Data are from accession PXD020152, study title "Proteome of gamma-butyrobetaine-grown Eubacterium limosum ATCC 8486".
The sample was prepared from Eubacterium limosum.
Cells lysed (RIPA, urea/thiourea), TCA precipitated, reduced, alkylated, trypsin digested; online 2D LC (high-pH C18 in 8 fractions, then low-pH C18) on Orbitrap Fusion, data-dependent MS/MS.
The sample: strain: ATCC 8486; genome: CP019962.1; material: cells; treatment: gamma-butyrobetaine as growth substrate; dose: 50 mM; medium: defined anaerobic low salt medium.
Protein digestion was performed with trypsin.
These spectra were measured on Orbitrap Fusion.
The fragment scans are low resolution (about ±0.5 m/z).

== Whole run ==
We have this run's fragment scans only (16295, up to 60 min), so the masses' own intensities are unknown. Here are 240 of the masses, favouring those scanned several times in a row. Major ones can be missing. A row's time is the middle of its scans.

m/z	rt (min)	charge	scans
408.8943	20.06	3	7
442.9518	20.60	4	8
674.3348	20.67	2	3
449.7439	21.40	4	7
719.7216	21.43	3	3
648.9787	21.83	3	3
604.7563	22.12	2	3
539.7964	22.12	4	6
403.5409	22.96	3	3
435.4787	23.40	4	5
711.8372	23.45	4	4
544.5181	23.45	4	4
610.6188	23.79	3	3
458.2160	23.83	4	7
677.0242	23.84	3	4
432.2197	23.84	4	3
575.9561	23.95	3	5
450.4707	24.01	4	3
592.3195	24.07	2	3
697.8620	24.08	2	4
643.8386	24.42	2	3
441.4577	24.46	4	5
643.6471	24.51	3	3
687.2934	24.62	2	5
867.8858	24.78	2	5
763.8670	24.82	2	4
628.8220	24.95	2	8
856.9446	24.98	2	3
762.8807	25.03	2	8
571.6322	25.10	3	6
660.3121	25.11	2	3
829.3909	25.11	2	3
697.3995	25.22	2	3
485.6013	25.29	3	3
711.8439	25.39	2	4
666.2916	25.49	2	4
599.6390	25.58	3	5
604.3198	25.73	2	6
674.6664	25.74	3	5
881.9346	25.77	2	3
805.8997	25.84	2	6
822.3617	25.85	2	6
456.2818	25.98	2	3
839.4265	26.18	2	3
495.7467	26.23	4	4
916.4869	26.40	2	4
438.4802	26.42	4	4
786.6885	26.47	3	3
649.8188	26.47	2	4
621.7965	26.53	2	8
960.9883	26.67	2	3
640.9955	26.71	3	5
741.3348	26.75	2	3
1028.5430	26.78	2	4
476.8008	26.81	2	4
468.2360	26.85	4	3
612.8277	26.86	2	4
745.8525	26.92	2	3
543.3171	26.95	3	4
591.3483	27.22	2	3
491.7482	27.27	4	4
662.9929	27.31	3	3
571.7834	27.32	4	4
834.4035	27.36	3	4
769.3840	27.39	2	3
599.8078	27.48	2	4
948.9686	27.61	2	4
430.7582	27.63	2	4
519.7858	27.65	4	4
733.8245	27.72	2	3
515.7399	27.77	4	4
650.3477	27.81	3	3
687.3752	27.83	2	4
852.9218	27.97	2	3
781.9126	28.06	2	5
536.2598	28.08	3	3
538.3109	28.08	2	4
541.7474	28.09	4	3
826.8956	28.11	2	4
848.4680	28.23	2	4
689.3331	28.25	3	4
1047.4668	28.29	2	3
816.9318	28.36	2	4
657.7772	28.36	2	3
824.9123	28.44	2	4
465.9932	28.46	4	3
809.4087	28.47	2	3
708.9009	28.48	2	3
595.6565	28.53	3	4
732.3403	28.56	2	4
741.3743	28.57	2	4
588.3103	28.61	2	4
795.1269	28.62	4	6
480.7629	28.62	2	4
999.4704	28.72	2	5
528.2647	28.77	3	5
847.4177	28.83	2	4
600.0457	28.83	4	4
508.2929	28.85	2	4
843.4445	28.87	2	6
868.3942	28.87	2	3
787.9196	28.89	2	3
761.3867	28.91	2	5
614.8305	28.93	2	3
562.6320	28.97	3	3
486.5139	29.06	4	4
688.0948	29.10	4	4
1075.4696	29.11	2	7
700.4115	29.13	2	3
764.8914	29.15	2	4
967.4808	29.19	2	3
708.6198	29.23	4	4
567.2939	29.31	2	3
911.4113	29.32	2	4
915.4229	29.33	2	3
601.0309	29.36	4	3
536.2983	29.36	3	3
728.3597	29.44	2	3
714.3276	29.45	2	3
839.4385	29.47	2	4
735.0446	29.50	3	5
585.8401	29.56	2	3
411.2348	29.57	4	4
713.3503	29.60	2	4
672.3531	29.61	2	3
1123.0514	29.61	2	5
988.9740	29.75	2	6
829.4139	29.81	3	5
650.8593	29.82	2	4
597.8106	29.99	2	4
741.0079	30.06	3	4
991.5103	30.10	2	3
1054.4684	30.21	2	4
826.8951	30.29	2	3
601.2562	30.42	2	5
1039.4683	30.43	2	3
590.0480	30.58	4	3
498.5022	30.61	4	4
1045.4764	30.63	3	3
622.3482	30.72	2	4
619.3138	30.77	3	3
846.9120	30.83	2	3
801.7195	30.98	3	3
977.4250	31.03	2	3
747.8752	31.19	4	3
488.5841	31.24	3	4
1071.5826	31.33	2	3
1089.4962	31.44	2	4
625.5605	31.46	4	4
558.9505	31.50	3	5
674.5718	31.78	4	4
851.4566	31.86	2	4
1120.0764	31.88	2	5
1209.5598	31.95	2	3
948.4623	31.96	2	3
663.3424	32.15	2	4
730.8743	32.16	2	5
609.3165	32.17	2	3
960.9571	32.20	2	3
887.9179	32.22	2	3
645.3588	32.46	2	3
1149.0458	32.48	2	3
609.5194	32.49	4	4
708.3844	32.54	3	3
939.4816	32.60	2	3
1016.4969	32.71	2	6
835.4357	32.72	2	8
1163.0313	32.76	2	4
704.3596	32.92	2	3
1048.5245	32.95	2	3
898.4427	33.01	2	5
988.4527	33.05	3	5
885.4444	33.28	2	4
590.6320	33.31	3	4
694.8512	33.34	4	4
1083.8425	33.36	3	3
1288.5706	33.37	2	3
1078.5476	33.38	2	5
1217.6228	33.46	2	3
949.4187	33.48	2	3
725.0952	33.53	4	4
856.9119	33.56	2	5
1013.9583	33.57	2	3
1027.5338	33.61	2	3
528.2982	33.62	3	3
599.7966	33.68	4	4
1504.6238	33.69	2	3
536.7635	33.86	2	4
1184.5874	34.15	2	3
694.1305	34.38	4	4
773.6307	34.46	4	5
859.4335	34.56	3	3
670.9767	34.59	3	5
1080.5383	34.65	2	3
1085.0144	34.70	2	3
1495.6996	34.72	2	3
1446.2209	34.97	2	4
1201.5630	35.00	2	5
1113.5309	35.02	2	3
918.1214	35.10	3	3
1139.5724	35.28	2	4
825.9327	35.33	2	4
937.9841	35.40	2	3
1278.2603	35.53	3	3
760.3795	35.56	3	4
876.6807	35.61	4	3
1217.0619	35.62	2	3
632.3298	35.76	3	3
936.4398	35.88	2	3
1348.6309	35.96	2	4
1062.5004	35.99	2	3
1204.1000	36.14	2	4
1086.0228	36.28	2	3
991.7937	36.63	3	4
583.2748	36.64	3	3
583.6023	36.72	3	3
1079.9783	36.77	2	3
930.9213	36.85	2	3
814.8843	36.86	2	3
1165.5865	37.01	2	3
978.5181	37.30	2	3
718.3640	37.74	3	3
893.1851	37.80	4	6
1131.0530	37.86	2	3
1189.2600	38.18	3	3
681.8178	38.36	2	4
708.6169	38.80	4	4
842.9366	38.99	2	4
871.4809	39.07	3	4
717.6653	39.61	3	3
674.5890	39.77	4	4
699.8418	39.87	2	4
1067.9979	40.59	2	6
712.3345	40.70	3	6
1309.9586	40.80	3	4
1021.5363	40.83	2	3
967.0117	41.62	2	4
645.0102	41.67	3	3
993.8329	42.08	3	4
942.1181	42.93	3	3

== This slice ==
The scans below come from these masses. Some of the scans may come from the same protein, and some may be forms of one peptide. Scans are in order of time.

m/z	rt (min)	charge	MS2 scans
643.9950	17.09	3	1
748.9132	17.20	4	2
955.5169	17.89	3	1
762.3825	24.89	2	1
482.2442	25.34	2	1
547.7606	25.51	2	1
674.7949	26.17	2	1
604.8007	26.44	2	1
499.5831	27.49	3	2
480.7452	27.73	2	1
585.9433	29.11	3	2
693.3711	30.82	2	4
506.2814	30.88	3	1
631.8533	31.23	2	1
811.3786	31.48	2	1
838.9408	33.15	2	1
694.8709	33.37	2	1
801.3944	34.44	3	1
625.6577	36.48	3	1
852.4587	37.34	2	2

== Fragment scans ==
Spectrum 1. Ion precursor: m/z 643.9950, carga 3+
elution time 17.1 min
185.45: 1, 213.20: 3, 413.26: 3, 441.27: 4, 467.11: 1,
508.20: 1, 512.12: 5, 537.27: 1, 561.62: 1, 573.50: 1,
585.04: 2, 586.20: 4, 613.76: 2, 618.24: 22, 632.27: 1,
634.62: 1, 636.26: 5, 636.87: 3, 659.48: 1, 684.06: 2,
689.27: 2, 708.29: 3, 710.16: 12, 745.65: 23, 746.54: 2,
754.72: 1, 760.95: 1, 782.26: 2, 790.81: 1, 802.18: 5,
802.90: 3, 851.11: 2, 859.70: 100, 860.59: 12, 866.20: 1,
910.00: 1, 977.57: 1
Peptide call: LVDIAFTGVDHVDVAAC(cam)K
Probability: 99%
Other candidates: -
Peak labels:
* 213.20 = b2
* 413.26 = a4
* 441.27 = b4
* 512.12 = b5
* 586.20 = y11++
* 636.26 = y12++
* 710.16 = y13++
* 745.65 = y14++
* 802.18 = y15++
* 859.70 = y16++

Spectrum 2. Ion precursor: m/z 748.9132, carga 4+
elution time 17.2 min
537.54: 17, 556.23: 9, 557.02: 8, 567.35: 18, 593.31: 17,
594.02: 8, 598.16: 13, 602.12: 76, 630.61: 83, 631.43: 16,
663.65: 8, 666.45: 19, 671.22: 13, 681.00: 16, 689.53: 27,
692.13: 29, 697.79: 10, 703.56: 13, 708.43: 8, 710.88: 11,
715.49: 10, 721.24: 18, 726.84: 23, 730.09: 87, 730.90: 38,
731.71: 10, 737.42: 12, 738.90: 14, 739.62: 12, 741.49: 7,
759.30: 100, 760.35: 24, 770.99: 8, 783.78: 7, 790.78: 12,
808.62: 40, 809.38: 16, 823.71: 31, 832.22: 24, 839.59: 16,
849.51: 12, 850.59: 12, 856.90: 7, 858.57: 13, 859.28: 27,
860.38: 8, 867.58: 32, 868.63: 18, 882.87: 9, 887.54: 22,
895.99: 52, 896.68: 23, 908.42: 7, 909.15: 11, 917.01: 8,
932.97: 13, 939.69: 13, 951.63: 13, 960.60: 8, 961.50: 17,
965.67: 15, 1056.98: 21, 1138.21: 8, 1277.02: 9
Peptide call: KVIEGSSYVTIVTVGEAGEPHPIIVGNVK
Probability: 90%
Other candidates: -
Peak labels:
* 537.54 = y10++
* 602.12 = y11++
* 630.61 = y12++
* 689.53 = b13++
* 730.09 = b14-H2O++ or y14++
* 738.90 = b14++
* 759.30 = y15++
* 808.62 = y16++
* 832.22 = b16++
* 839.59 = y8
* 867.58 = b17++
* 895.99 = b18++
* 908.42 = y18++
* 960.60 = b19++

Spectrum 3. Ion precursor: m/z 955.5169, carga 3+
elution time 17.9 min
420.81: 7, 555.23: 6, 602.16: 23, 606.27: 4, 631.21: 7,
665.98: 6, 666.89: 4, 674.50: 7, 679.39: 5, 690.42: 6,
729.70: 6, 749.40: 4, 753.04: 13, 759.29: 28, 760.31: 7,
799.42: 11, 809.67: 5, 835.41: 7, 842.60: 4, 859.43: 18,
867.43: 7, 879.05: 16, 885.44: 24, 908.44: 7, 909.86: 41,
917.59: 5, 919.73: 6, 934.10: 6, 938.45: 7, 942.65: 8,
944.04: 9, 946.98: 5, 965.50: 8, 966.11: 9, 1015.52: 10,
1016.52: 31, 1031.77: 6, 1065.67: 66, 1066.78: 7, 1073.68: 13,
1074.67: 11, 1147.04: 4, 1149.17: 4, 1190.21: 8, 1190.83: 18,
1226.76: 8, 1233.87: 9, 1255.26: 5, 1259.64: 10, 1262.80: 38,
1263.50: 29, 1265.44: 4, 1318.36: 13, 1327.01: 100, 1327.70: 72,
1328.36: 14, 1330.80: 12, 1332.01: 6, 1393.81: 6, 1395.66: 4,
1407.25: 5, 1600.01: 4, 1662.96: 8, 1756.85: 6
Peptide call: VIEGSSYVTIVTVGEAGEPHPIIVGNVK
Probability: 90%
Other candidates: -
Peak labels:
* 555.23 = b6-H2O
* 602.16 = y11++
* 606.27 = y18+++
* 665.98 = y13++
* 799.42 = y16-H2O++
* 835.41 = b8
* 859.43 = y17++
* 879.05 = y26-H2O+++
* 1015.52 = y20++
* 1073.68 = y10
* 1074.67 = y10 isotope
* 1190.21 = y23++
* 1233.87 = y24++
* 1259.64 = y12
* 1327.01 = y26++
* 1330.80 = y13
* 1662.96 = b17

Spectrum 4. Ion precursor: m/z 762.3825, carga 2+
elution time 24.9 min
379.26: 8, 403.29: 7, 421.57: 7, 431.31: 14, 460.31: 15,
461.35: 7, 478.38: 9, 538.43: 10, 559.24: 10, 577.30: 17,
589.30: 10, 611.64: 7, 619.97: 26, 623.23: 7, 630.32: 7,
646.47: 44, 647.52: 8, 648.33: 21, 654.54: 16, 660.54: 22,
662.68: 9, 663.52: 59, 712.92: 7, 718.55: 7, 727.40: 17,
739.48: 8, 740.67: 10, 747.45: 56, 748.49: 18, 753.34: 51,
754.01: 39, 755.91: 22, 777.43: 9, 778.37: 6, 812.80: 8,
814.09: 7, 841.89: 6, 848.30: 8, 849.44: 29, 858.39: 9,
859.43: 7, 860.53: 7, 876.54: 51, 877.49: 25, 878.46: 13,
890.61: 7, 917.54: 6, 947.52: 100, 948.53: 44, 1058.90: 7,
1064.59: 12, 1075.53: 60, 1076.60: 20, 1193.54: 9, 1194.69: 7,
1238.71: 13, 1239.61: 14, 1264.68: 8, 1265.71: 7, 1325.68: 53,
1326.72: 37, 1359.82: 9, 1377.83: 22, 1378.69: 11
Peptide call: VVSYQAETGEEALK
Probability: 99%
Other candidates: -
Peak labels:
* 431.31 = b4-H2O
* 460.31 = y4
* 538.43 = y10++
* 559.24 = b5-H2O
* 577.30 = b5
* 589.30 = y5
* 619.97 = y11++
* 630.32 = b6-H2O
* 646.47 = y6
* 647.52 = y6 isotope
* 648.33 = b6
* 654.54 = y12-H2O++
* 663.52 = y12++
* 712.92 = y13++
* 747.45 = y7
* 748.49 = y7 isotope
* 753.34 = p-H2O++
* 777.43 = b7
* 858.39 = y8-H2O
* 876.54 = y8
* 877.49 = y8 isotope
* 917.54 = b9-H2O
* 947.52 = y9
* 948.53 = y9 isotope
* 1064.59 = b10
* 1075.53 = y10
* 1076.60 = y10 isotope
* 1193.54 = b11
* 1194.69 = b11 isotope
* 1238.71 = y11
* 1264.68 = b12
* 1265.71 = b12 isotope
* 1325.68 = y12
* 1326.72 = y12 isotope
* 1359.82 = b13-H2O
* 1377.83 = b13
* 1378.69 = b13 isotope

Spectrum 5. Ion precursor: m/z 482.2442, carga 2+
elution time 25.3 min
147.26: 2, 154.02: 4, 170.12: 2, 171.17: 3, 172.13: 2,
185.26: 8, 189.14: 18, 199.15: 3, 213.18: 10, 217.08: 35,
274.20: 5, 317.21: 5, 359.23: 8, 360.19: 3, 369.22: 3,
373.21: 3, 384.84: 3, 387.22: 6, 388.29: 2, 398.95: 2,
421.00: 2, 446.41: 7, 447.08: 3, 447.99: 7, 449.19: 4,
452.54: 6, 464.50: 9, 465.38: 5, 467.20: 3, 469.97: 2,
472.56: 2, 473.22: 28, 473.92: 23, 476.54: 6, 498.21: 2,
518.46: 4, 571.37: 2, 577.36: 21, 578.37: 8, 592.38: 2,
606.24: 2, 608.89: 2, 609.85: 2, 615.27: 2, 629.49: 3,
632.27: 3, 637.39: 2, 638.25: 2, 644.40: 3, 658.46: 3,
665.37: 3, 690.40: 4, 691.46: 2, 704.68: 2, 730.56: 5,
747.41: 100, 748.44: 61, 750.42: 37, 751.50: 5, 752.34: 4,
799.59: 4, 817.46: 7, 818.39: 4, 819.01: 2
Peptide call: SEGLEMGIK
Probability: 99%
Other candidates: -
Peak labels:
* 147.26 = y1
* 189.14 = a2
* 199.15 = b2-H2O
* 217.08 = b2
* 274.20 = b3
* 317.21 = y3
* 359.23 = a4
* 369.22 = b4-H2O
* 387.22 = b4
* 473.22 = p-H2O++
* 498.21 = b5-H2O
* 577.36 = y5
* 578.37 = y5 isotope
* 690.40 = y6
* 691.46 = y6 isotope
* 747.41 = y7
* 748.44 = y7 isotope
* 817.46 = b8
* 818.39 = b8 isotope

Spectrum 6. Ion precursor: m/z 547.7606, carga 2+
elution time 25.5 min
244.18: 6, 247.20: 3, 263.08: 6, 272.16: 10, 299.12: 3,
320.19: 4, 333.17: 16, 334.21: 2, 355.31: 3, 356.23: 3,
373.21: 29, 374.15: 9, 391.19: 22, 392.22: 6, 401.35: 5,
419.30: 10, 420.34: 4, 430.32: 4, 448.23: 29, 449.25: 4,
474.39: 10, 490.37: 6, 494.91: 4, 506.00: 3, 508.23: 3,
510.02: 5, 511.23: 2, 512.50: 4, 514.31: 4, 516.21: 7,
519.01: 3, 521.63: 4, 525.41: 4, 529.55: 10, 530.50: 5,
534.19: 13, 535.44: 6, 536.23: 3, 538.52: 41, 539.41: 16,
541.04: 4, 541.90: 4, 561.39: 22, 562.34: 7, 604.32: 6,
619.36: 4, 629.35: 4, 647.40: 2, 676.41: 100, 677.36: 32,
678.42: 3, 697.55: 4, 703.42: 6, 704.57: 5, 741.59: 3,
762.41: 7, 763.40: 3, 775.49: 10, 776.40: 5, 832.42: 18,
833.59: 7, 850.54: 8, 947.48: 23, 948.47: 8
Peptide call: FN(deam)GVDLDSAR
Probability: 99%
Other candidates: -
Peak labels:
* 263.08 = b2
* 272.16 = y5-H2O++
* 320.19 = b3
* 333.17 = y3
* 391.19 = a4
* 419.30 = b4
* 430.32 = y4-H2O
* 448.23 = y4
* 449.25 = y4 isotope
* 474.39 = y9++
* 516.21 = b5-H2O
* 534.19 = b5
* 538.52 = p-H2O++
* 561.39 = y5
* 562.34 = y5 isotope
* 619.36 = a6
* 629.35 = b6-H2O
* 647.40 = b6
* 676.41 = y6
* 677.36 = y6 isotope
* 762.41 = b7
* 763.40 = b7 isotope
* 775.49 = y7
* 776.40 = y7 isotope
* 832.42 = y8 or b8-NH3
* 947.48 = y9
* 948.47 = y9 isotope

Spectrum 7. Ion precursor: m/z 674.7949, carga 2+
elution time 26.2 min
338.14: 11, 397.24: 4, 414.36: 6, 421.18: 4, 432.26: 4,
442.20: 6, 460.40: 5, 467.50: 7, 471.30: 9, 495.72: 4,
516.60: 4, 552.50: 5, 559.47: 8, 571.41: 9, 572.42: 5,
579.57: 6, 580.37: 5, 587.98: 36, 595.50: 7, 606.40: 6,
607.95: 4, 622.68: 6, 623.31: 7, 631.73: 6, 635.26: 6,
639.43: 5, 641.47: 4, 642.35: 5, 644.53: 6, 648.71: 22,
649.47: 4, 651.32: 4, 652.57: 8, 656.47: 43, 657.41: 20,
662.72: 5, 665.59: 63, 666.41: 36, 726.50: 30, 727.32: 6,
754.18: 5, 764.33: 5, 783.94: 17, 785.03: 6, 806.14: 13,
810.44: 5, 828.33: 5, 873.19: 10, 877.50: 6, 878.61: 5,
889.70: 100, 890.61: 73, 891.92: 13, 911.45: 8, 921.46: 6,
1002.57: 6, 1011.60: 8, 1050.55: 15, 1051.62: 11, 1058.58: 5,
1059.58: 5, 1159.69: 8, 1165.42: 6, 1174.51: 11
Peptide call: SSN(deam)GLYMQEYR
Probability: 98%
Other candidates: -
Peak labels:
* 338.14 = y2
* 460.40 = b5
* 467.50 = y3
* 587.98 = y9++
* 595.50 = y4
* 606.40 = b6-NH3
* 623.31 = b6
* 665.59 = p-H2O++
* 726.50 = y5
* 727.32 = y5 isotope
* 889.70 = y6
* 890.61 = y6 isotope
* 1002.57 = y7
* 1011.60 = b9
* 1174.51 = b10 or y9

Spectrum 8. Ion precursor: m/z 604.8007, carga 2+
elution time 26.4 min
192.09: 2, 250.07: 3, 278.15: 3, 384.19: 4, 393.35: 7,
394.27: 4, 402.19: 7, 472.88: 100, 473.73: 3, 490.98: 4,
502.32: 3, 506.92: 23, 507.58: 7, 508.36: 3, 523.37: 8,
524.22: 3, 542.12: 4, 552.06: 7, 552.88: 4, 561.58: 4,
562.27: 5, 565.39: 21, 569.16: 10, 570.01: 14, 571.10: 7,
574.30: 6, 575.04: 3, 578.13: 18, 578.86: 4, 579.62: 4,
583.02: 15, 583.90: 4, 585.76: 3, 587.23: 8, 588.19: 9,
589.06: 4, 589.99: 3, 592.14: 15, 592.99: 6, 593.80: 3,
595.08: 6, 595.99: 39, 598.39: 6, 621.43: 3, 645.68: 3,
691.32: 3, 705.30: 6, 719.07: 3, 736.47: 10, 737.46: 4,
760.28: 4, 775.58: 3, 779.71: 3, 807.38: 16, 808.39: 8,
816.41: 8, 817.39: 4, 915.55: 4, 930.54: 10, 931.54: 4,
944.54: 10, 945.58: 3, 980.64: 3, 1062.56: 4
Peptide call: YTHADLDVFK
Probability: 99%
Other candidates: -
Peak labels:
* 384.19 = b3-H2O
* 393.35 = y3
* 402.19 = b3
* 472.88 = y8++
* 523.37 = y9++
* 588.19 = b5
* 589.06 = b5 isotope
* 595.99 = p-H2O++
* 621.43 = y5
* 736.47 = y6
* 737.46 = y6 isotope
* 807.38 = y7
* 808.39 = y7 isotope
* 816.41 = b7
* 817.39 = b7 isotope
* 915.55 = b8
* 944.54 = y8
* 945.58 = y8 isotope
* 1062.56 = b9

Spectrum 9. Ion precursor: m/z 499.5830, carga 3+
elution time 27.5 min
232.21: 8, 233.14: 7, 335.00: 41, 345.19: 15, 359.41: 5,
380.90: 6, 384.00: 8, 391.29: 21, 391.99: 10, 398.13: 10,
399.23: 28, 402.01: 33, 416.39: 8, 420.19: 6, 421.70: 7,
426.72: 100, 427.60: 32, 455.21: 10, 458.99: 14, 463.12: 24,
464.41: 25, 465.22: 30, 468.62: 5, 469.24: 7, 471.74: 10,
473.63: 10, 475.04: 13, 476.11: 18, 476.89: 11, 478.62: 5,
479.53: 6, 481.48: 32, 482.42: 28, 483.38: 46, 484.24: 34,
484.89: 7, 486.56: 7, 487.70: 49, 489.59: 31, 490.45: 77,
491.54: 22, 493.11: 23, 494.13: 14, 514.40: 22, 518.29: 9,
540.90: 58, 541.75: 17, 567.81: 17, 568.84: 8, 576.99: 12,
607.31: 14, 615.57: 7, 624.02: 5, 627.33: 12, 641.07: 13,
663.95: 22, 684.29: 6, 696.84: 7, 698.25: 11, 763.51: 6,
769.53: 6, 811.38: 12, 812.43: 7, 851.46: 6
Peptide call: ESEADLAIHDAIGR
Probability: 99%
Other candidates: -
Peak labels:
* 232.21 = y2
* 335.00 = y6++
* 345.19 = y3
* 391.29 = y7++
* 399.23 = b4-H2O or y4-NH3
* 416.39 = y4
* 426.72 = y8++
* 483.38 = y9++
* 540.90 = y10++
* 576.99 = b11++
* 627.33 = b6-H2O
* 641.07 = y12++
* 684.29 = y13++
* 698.25 = b7-H2O
* 811.38 = b8-H2O
* 812.43 = b8-H2O isotope

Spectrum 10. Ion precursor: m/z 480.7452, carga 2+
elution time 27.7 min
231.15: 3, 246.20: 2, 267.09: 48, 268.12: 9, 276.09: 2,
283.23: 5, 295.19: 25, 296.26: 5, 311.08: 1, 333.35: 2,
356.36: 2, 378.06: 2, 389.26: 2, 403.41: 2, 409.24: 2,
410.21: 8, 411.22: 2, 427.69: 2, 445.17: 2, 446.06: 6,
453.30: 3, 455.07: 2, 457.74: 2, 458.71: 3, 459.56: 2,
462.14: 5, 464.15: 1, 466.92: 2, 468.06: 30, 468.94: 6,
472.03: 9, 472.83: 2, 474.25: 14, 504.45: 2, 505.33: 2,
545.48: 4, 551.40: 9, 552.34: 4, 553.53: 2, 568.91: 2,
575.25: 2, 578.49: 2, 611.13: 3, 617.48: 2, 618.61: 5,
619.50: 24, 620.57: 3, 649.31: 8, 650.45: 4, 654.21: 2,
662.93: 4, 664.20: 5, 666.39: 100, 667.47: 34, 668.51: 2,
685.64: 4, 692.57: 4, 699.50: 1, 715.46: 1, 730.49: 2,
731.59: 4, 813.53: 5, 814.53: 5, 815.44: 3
Peptide call: FFDAAYVK
Probability: 99%
Other candidates: -
Peak labels:
* 267.09 = a2
* 295.19 = b2
* 410.21 = b3
* 411.22 = b3 isotope
* 453.30 = a4
* 472.03 = p-H2O++
* 551.40 = y5
* 552.34 = b5
* 553.53 = b5 isotope
* 649.31 = y6-NH3
* 650.45 = y6-NH3 isotope
* 666.39 = y6
* 667.47 = y6 isotope
* 813.53 = y7

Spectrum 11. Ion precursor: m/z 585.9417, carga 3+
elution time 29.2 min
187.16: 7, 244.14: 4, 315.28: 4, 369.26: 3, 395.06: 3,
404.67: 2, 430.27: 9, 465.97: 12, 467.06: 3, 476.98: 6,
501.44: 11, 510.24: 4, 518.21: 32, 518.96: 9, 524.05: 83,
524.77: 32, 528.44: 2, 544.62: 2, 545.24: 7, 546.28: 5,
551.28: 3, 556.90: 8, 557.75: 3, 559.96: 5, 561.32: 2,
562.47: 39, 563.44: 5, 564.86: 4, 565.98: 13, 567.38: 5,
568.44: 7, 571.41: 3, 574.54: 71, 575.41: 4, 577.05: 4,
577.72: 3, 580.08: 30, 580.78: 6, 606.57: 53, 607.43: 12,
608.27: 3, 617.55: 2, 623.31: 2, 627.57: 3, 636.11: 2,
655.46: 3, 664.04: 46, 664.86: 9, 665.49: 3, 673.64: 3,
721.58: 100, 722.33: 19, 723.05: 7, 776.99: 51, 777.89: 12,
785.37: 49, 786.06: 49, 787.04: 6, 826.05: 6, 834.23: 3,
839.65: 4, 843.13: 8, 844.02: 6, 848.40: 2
Peptide call: ADQDDPIAAWHQFNK
Probability: 99%
Other candidates: -
Peak labels:
* 187.16 = b2
* 315.28 = b3
* 430.27 = b4 or y6++
* 465.97 = y7++
* 501.44 = y8++
* 524.05 = y13+++
* 545.24 = b5
* 562.47 = y14+++
* 580.08 = p-H2O+++
* 606.57 = y10++
* 664.04 = y11++
* 721.58 = y12++
* 785.37 = y13++
* 843.13 = y14++

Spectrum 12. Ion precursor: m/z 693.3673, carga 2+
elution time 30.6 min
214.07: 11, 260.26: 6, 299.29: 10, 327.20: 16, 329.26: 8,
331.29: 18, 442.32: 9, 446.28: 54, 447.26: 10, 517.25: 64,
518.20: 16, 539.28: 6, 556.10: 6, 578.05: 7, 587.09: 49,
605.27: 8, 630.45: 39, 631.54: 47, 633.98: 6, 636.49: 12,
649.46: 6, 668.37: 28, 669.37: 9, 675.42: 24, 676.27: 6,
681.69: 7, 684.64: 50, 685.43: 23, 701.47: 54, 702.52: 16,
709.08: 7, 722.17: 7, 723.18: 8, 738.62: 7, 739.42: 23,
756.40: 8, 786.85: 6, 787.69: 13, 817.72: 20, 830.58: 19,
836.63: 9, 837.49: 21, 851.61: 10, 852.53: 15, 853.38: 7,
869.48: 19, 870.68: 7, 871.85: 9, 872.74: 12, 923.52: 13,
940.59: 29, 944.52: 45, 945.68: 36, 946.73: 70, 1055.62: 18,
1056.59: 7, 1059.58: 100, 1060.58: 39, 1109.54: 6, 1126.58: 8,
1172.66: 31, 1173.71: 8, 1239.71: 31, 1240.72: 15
Peptide call: GGVIDNEALADALK
Probability: 99%
Other candidates: -
Peak labels:
* 214.07 = b3
* 260.26 = y2
* 299.29 = a4
* 327.20 = b4
* 331.29 = y3
* 442.32 = b5
* 446.28 = y4
* 447.26 = y4 isotope
* 517.25 = y5
* 518.20 = y5 isotope
* 539.28 = b6-NH3
* 578.05 = y11-H2O++
* 587.09 = y11++
* 630.45 = y6
* 636.49 = y12++
* 668.37 = b7-NH3
* 669.37 = b7-NH3 isotope
* 684.64 = p-H2O++
* 701.47 = y7
* 702.52 = y7 isotope
* 739.42 = b8-NH3
* 756.40 = b8
* 830.58 = y8
* 852.53 = b9-NH3
* 853.38 = b9-NH3 isotope
* 869.48 = b9
* 923.52 = b10-NH3
* 940.59 = b10
* 944.52 = y9
* 1055.62 = b11
* 1056.59 = b11 isotope
* 1059.58 = y10
* 1060.58 = y10 isotope
* 1109.54 = b12-NH3
* 1126.58 = b12
* 1172.66 = y11
* 1173.71 = y11 isotope
* 1239.71 = b13
* 1240.72 = b13 isotope

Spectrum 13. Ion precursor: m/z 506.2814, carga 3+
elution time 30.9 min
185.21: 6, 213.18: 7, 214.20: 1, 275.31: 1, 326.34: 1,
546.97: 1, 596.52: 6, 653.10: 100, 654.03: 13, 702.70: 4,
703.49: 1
Peptide call: LVLVDEVVEMDKK
Probability: 90%
Other candidates: -
Peak labels:
* 185.21 = a2
* 213.18 = b2
* 275.31 = y2
* 326.34 = b3
* 596.52 = y10++
* 653.10 = y11++
* 702.70 = y12++

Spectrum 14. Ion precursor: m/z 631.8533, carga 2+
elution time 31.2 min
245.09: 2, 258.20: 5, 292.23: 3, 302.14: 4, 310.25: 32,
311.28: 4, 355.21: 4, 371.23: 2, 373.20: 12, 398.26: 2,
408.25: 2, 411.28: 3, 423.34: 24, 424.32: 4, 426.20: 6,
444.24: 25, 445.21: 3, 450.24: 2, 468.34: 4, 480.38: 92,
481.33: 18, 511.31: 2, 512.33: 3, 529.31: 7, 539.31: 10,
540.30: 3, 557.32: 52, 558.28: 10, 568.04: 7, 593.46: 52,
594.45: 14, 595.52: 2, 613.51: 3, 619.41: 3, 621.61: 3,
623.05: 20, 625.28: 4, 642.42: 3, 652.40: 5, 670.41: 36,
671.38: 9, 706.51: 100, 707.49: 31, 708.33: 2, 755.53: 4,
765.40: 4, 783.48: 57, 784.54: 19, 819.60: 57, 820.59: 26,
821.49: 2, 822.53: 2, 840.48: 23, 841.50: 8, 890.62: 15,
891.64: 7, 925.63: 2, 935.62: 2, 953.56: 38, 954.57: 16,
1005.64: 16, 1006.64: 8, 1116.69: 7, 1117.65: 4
Peptide call: AGEDAIIIGIYK
Probability: 99%
Other candidates: -
Peak labels:
* 258.20 = b3
* 292.23 = y2-H2O
* 310.25 = y2
* 355.21 = b4-H2O
* 373.20 = b4
* 423.34 = y3
* 424.32 = y3 isotope
* 426.20 = b5-H2O
* 444.24 = b5
* 445.21 = b5 isotope
* 480.38 = y4
* 481.33 = y4 isotope
* 529.31 = a6
* 539.31 = b6-H2O
* 540.30 = b6-H2O isotope
* 557.32 = b6
* 558.28 = b6 isotope
* 568.04 = y10++
* 593.46 = y5
* 594.45 = y5 isotope
* 623.05 = p-H2O++
* 642.42 = a7
* 652.40 = b7-H2O
* 670.41 = b7
* 671.38 = b7 isotope
* 706.51 = y6
* 707.49 = y6 isotope
* 755.53 = a8
* 765.40 = b8-H2O
* 783.48 = b8
* 784.54 = b8 isotope
* 819.60 = y7
* 820.59 = y7 isotope
* 840.48 = b9
* 841.50 = b9 isotope
* 890.62 = y8
* 891.64 = y8 isotope
* 925.63 = a10
* 935.62 = b10-H2O
* 953.56 = b10
* 954.57 = b10 isotope
* 1005.64 = y9
* 1006.64 = y9 isotope

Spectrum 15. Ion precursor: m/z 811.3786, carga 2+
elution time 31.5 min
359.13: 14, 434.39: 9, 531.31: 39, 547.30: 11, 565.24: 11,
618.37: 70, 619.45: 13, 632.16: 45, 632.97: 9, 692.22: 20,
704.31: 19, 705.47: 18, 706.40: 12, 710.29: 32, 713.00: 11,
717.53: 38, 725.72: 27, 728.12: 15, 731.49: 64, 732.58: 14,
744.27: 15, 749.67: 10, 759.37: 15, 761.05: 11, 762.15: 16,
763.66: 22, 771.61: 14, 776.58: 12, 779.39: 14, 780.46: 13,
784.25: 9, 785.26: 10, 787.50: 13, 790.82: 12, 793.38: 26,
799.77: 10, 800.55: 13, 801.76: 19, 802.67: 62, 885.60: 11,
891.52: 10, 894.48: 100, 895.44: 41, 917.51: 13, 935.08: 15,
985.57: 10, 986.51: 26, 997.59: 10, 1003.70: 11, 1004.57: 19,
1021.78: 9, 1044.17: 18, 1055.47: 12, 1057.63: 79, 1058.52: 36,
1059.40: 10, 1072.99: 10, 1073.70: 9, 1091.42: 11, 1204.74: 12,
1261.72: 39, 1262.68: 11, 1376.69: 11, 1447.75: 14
Peptide call: TSGN(deam)GFYYLSGDIAR
Probability: 95%
Other candidates: -
Peak labels:
* 531.31 = y5
* 547.30 = b6-H2O
* 565.24 = b6
* 618.37 = y6
* 619.45 = y6 isotope
* 710.29 = b7-H2O
* 717.53 = y13++
* 731.49 = y7
* 732.58 = y7 isotope
* 761.05 = y14++
* 802.67 = p-H2O++
* 891.52 = b8
* 894.48 = y8
* 895.44 = y8 isotope
* 986.51 = b9-H2O
* 1004.57 = b9
* 1057.63 = y9
* 1058.52 = y9 isotope
* 1091.42 = b10
* 1204.74 = y10
* 1261.72 = y11
* 1262.68 = y11 isotope
* 1376.69 = y12 or b13
* 1447.75 = b14

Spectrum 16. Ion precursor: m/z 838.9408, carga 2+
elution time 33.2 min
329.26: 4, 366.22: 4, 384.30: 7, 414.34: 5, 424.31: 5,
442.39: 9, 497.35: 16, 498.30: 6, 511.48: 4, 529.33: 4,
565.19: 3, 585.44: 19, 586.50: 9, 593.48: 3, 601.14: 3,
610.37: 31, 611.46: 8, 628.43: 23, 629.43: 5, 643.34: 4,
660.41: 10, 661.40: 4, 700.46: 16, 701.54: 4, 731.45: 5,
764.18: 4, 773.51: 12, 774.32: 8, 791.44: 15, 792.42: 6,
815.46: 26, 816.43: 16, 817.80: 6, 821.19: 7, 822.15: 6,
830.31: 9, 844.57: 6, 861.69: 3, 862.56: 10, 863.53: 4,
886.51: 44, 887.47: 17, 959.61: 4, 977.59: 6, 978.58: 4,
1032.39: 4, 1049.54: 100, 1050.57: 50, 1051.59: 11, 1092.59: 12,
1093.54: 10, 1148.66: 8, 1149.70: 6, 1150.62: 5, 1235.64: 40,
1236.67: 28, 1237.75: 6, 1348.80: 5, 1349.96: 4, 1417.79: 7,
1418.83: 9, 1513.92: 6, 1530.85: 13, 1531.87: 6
Peptide call: GSALISVYADDPDLLK
Probability: 99%
Other candidates: -
Peak labels:
* 329.26 = b4
* 414.34 = a5
* 424.31 = b5-H2O
* 442.39 = b5
* 511.48 = b6-H2O
* 529.33 = b6
* 585.44 = y5
* 586.50 = y5 isotope
* 610.37 = b7-H2O
* 611.46 = b7-H2O isotope
* 628.43 = b7
* 629.43 = b7 isotope
* 700.46 = y6
* 701.54 = y6 isotope
* 731.45 = y13++
* 773.51 = b8-H2O
* 791.44 = b8
* 792.42 = b8 isotope
* 815.46 = y7
* 816.43 = y7 isotope
* 830.31 = p-H2O++
* 844.57 = b9-H2O
* 862.56 = b9
* 863.53 = b9 isotope
* 886.51 = y8
* 887.47 = y8 isotope
* 959.61 = b10-H2O
* 977.59 = b10
* 978.58 = b10 isotope
* 1049.54 = y9
* 1050.57 = y9 isotope
* 1092.59 = b11
* 1093.54 = b11 isotope
* 1148.66 = y10
* 1149.70 = y10 isotope
* 1235.64 = y11
* 1236.67 = y11 isotope
* 1348.80 = y12
* 1349.96 = y12 isotope
* 1417.79 = b14
* 1530.85 = b15
* 1531.87 = b15 isotope

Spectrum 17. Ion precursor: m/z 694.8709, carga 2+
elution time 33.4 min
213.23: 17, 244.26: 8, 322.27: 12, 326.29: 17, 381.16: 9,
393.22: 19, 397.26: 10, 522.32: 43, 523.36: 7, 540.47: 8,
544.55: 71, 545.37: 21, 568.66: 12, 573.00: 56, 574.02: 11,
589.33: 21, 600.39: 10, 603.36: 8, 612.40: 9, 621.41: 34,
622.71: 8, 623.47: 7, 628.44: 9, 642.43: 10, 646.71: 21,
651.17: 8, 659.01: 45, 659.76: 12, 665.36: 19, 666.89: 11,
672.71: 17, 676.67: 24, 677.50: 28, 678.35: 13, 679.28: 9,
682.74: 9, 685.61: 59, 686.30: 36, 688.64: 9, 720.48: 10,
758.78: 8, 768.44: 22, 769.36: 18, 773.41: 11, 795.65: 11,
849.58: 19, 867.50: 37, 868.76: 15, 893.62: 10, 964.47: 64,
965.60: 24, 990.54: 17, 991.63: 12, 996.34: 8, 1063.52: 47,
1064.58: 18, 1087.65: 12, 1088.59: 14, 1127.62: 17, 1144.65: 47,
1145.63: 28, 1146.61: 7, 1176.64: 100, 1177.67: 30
Peptide call: LVLVDEVVEMDK
Probability: 99%
Other candidates: -
Peak labels:
* 213.23 = b2
* 326.29 = b3
* 393.22 = y3
* 397.26 = a4
* 522.32 = y4 or b5-H2O
* 540.47 = b5
* 603.36 = y5-H2O
* 621.41 = y5
* 685.61 = p-H2O++
* 720.48 = y6
* 768.44 = b7
* 849.58 = b8-H2O or y7
* 867.50 = b8
* 964.47 = y8
* 965.60 = y8 isotope
* 1063.52 = y9
* 1064.58 = y9 isotope
* 1127.62 = b10
* 1176.64 = y10
* 1177.67 = y10 isotope

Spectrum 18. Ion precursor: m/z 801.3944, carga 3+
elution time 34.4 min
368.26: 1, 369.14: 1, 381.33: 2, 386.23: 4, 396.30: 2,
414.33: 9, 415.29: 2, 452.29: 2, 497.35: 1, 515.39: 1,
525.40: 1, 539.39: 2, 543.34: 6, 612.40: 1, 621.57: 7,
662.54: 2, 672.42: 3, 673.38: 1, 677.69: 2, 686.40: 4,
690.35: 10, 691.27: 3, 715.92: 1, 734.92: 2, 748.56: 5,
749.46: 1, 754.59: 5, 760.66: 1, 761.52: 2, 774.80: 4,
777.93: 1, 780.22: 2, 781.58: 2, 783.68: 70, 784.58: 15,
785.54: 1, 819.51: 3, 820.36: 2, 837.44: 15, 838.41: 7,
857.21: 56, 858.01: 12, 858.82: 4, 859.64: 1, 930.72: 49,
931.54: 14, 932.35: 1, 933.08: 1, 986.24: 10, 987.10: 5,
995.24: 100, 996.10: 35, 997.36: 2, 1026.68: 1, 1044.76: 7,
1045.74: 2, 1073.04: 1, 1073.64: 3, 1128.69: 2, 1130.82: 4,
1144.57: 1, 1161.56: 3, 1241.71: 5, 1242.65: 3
Peptide call: AADGVEFFPNIPTEEVFSAPHK
Probability: 99%
Other candidates: -
Peak labels:
* 381.33 = y3
* 386.23 = a5
* 414.33 = b5
* 415.29 = b5 isotope
* 539.39 = y5
* 543.34 = b6
* 672.42 = b7-H2O
* 673.38 = b7-H2O isotope
* 686.40 = y6
* 690.35 = b7
* 691.27 = b7 isotope
* 734.92 = y13++
* 783.68 = y14++
* 819.51 = b8-H2O
* 820.36 = b8-H2O isotope
* 837.44 = b8
* 838.41 = b8 isotope
* 857.21 = y15++
* 930.72 = y16++
* 986.24 = y17-H2O++
* 995.24 = y17++
* 1044.76 = y18++
* 1128.69 = b21++
* 1130.82 = y20++
* 1161.56 = b11
* 1241.71 = y11
* 1242.65 = y11 isotope

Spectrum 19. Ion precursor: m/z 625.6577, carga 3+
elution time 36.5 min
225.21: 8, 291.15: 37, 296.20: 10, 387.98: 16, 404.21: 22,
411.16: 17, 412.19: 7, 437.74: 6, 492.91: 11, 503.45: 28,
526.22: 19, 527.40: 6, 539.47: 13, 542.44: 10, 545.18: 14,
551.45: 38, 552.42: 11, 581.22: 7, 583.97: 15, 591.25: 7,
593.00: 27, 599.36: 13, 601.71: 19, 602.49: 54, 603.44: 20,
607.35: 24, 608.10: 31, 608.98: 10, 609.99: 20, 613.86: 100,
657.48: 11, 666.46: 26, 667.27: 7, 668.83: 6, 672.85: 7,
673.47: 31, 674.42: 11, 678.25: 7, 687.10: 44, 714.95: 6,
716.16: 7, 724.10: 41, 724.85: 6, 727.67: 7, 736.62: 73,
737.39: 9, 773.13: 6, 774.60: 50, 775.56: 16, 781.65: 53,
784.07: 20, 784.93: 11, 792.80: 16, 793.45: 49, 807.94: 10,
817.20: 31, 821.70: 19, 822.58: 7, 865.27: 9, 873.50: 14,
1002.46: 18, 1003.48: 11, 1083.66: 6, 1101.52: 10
Peptide call: unassigned

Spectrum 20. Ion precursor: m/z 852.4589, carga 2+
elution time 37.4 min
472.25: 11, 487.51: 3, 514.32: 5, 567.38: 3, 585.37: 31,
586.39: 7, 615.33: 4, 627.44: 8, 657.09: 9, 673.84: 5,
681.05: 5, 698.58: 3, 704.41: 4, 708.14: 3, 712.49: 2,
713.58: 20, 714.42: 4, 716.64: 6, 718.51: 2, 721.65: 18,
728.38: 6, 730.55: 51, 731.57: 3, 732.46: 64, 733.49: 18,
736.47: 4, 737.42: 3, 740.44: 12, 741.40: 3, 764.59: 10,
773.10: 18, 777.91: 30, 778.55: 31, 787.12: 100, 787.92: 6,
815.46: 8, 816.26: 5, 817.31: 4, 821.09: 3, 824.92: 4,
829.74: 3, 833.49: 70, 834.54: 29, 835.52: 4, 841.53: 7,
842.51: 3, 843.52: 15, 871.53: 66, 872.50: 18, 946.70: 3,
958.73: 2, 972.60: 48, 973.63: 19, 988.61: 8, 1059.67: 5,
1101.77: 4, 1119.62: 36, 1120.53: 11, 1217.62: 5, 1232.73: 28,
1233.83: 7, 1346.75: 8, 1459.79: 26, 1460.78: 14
Peptide call: DKEVIFTPESAELLL
Probability: 99%
Other candidates: -
Peak labels:
* 472.25 = b4
* 487.51 = y4
* 567.38 = b5-H2O
* 585.37 = b5
* 586.39 = b5 isotope
* 627.44 = y6-H2O
* 704.41 = a6
* 730.55 = b13++
* 732.46 = b6
* 733.49 = b6 isotope
* 787.12 = b14++
* 815.46 = b7-H2O
* 833.49 = b7
* 834.54 = b7 isotope
* 843.52 = p-H2O++
* 871.53 = y8
* 872.50 = y8 isotope
* 972.60 = y9
* 973.63 = y9 isotope
* 1059.67 = b9
* 1101.77 = y10-H2O
* 1119.62 = y10
* 1120.53 = y10 isotope
* 1217.62 = b11
* 1232.73 = y11
* 1233.83 = y11 isotope
* 1346.75 = b12
* 1459.79 = b13

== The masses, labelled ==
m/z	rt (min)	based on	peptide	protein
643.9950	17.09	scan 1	LVDIAFTGVDHVDVAAC(cam)K	Hydroxyacid dehydrogenase (A0AAC9W3D9)
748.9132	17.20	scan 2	KVIEGSSYVTIVTVGEAGEPHPIIVGNVK	Pyridoxamine 5'-phosphate oxidase (A0AAC9QXM5)
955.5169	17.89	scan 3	VIEGSSYVTIVTVGEAGEPHPIIVGNVK	Pyridoxamine 5'-phosphate oxidase (A0AAC9QXM5)
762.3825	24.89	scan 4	VVSYQAETGEEALK	Aminopeptidase (A0ABT5UQI1)
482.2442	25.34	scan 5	SEGLEMGIK	Hydroxyacid dehydrogenase (A0AAC9W3D9)
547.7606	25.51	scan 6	FN(deam)GVDLDSAR	serS
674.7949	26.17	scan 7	SSN(deam)GLYMQEYR	cobB
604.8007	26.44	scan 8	YTHADLDVFK	Aminopeptidase (A0ABT5UQI1)
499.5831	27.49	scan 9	ESEADLAIHDAIGR	cobB
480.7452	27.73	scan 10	FFDAAYVK	cobB
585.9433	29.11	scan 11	ADQDDPIAAWHQFNK	Aminopeptidase (A0ABT5UQI1)
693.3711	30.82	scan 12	GGVIDNEALADALK	Hydroxyacid dehydrogenase (A0AAC9W3D9)
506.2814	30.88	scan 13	LVLVDEVVEMDKK	serS
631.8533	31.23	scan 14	AGEDAIIIGIYK	Pyridoxamine 5'-phosphate oxidase (A0AAC9QXM5)
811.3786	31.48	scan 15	TSGN(deam)GFYYLSGDIAR	serS
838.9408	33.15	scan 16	GSALISVYADDPDLLK	Aminopeptidase (A0ABT5UQI1)
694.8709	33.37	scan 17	LVLVDEVVEMDK	serS
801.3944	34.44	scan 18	AADGVEFFPNIPTEEVFSAPHK	Aminopeptidase (A0ABT5UQI1)
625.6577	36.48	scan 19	not assigned	-
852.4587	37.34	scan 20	DKEVIFTPESAELLL	Pyridoxamine 5'-phosphate oxidase (A0AAC9QXM5)

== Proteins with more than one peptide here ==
- Scans 1, 5 and 12: 3 peptides of Hydroxyacid dehydrogenase (B2M23_10585, A0AAC9W3D9). These scans cover residues 73-90, 180-188 and 236-249 of its 316 residues.
- Scans 2, 3, 14 and 20: 4 peptides of Pyridoxamine 5'-phosphate oxidase (B2M23_18585, A0AAC9QXM5). These scans cover residues 9-49 and 87-101 of its 101 residues.
- Scans 4, 8, 11, 16 and 18: 5 peptides of Aminopeptidase (PTZ04_13020, A0ABT5UQI1). These scans cover residues 67-76, 93-108, 177-191, 235-256 and 288-301 of its 409 residues.
- Scans 6, 13, 15 and 17: 4 peptides of Serine--tRNA ligase (serS, A0AAC9QUM4). These scans cover residues 27-39, 151-160 and 162-176 of its 426 residues.
- Scans 7, 9 and 10: 3 peptides of NAD-dependent protein deacetylase (cobB, A0AAC9QY94). These scans cover residues 36-46, 134-141 and 220-233 of its 242 residues.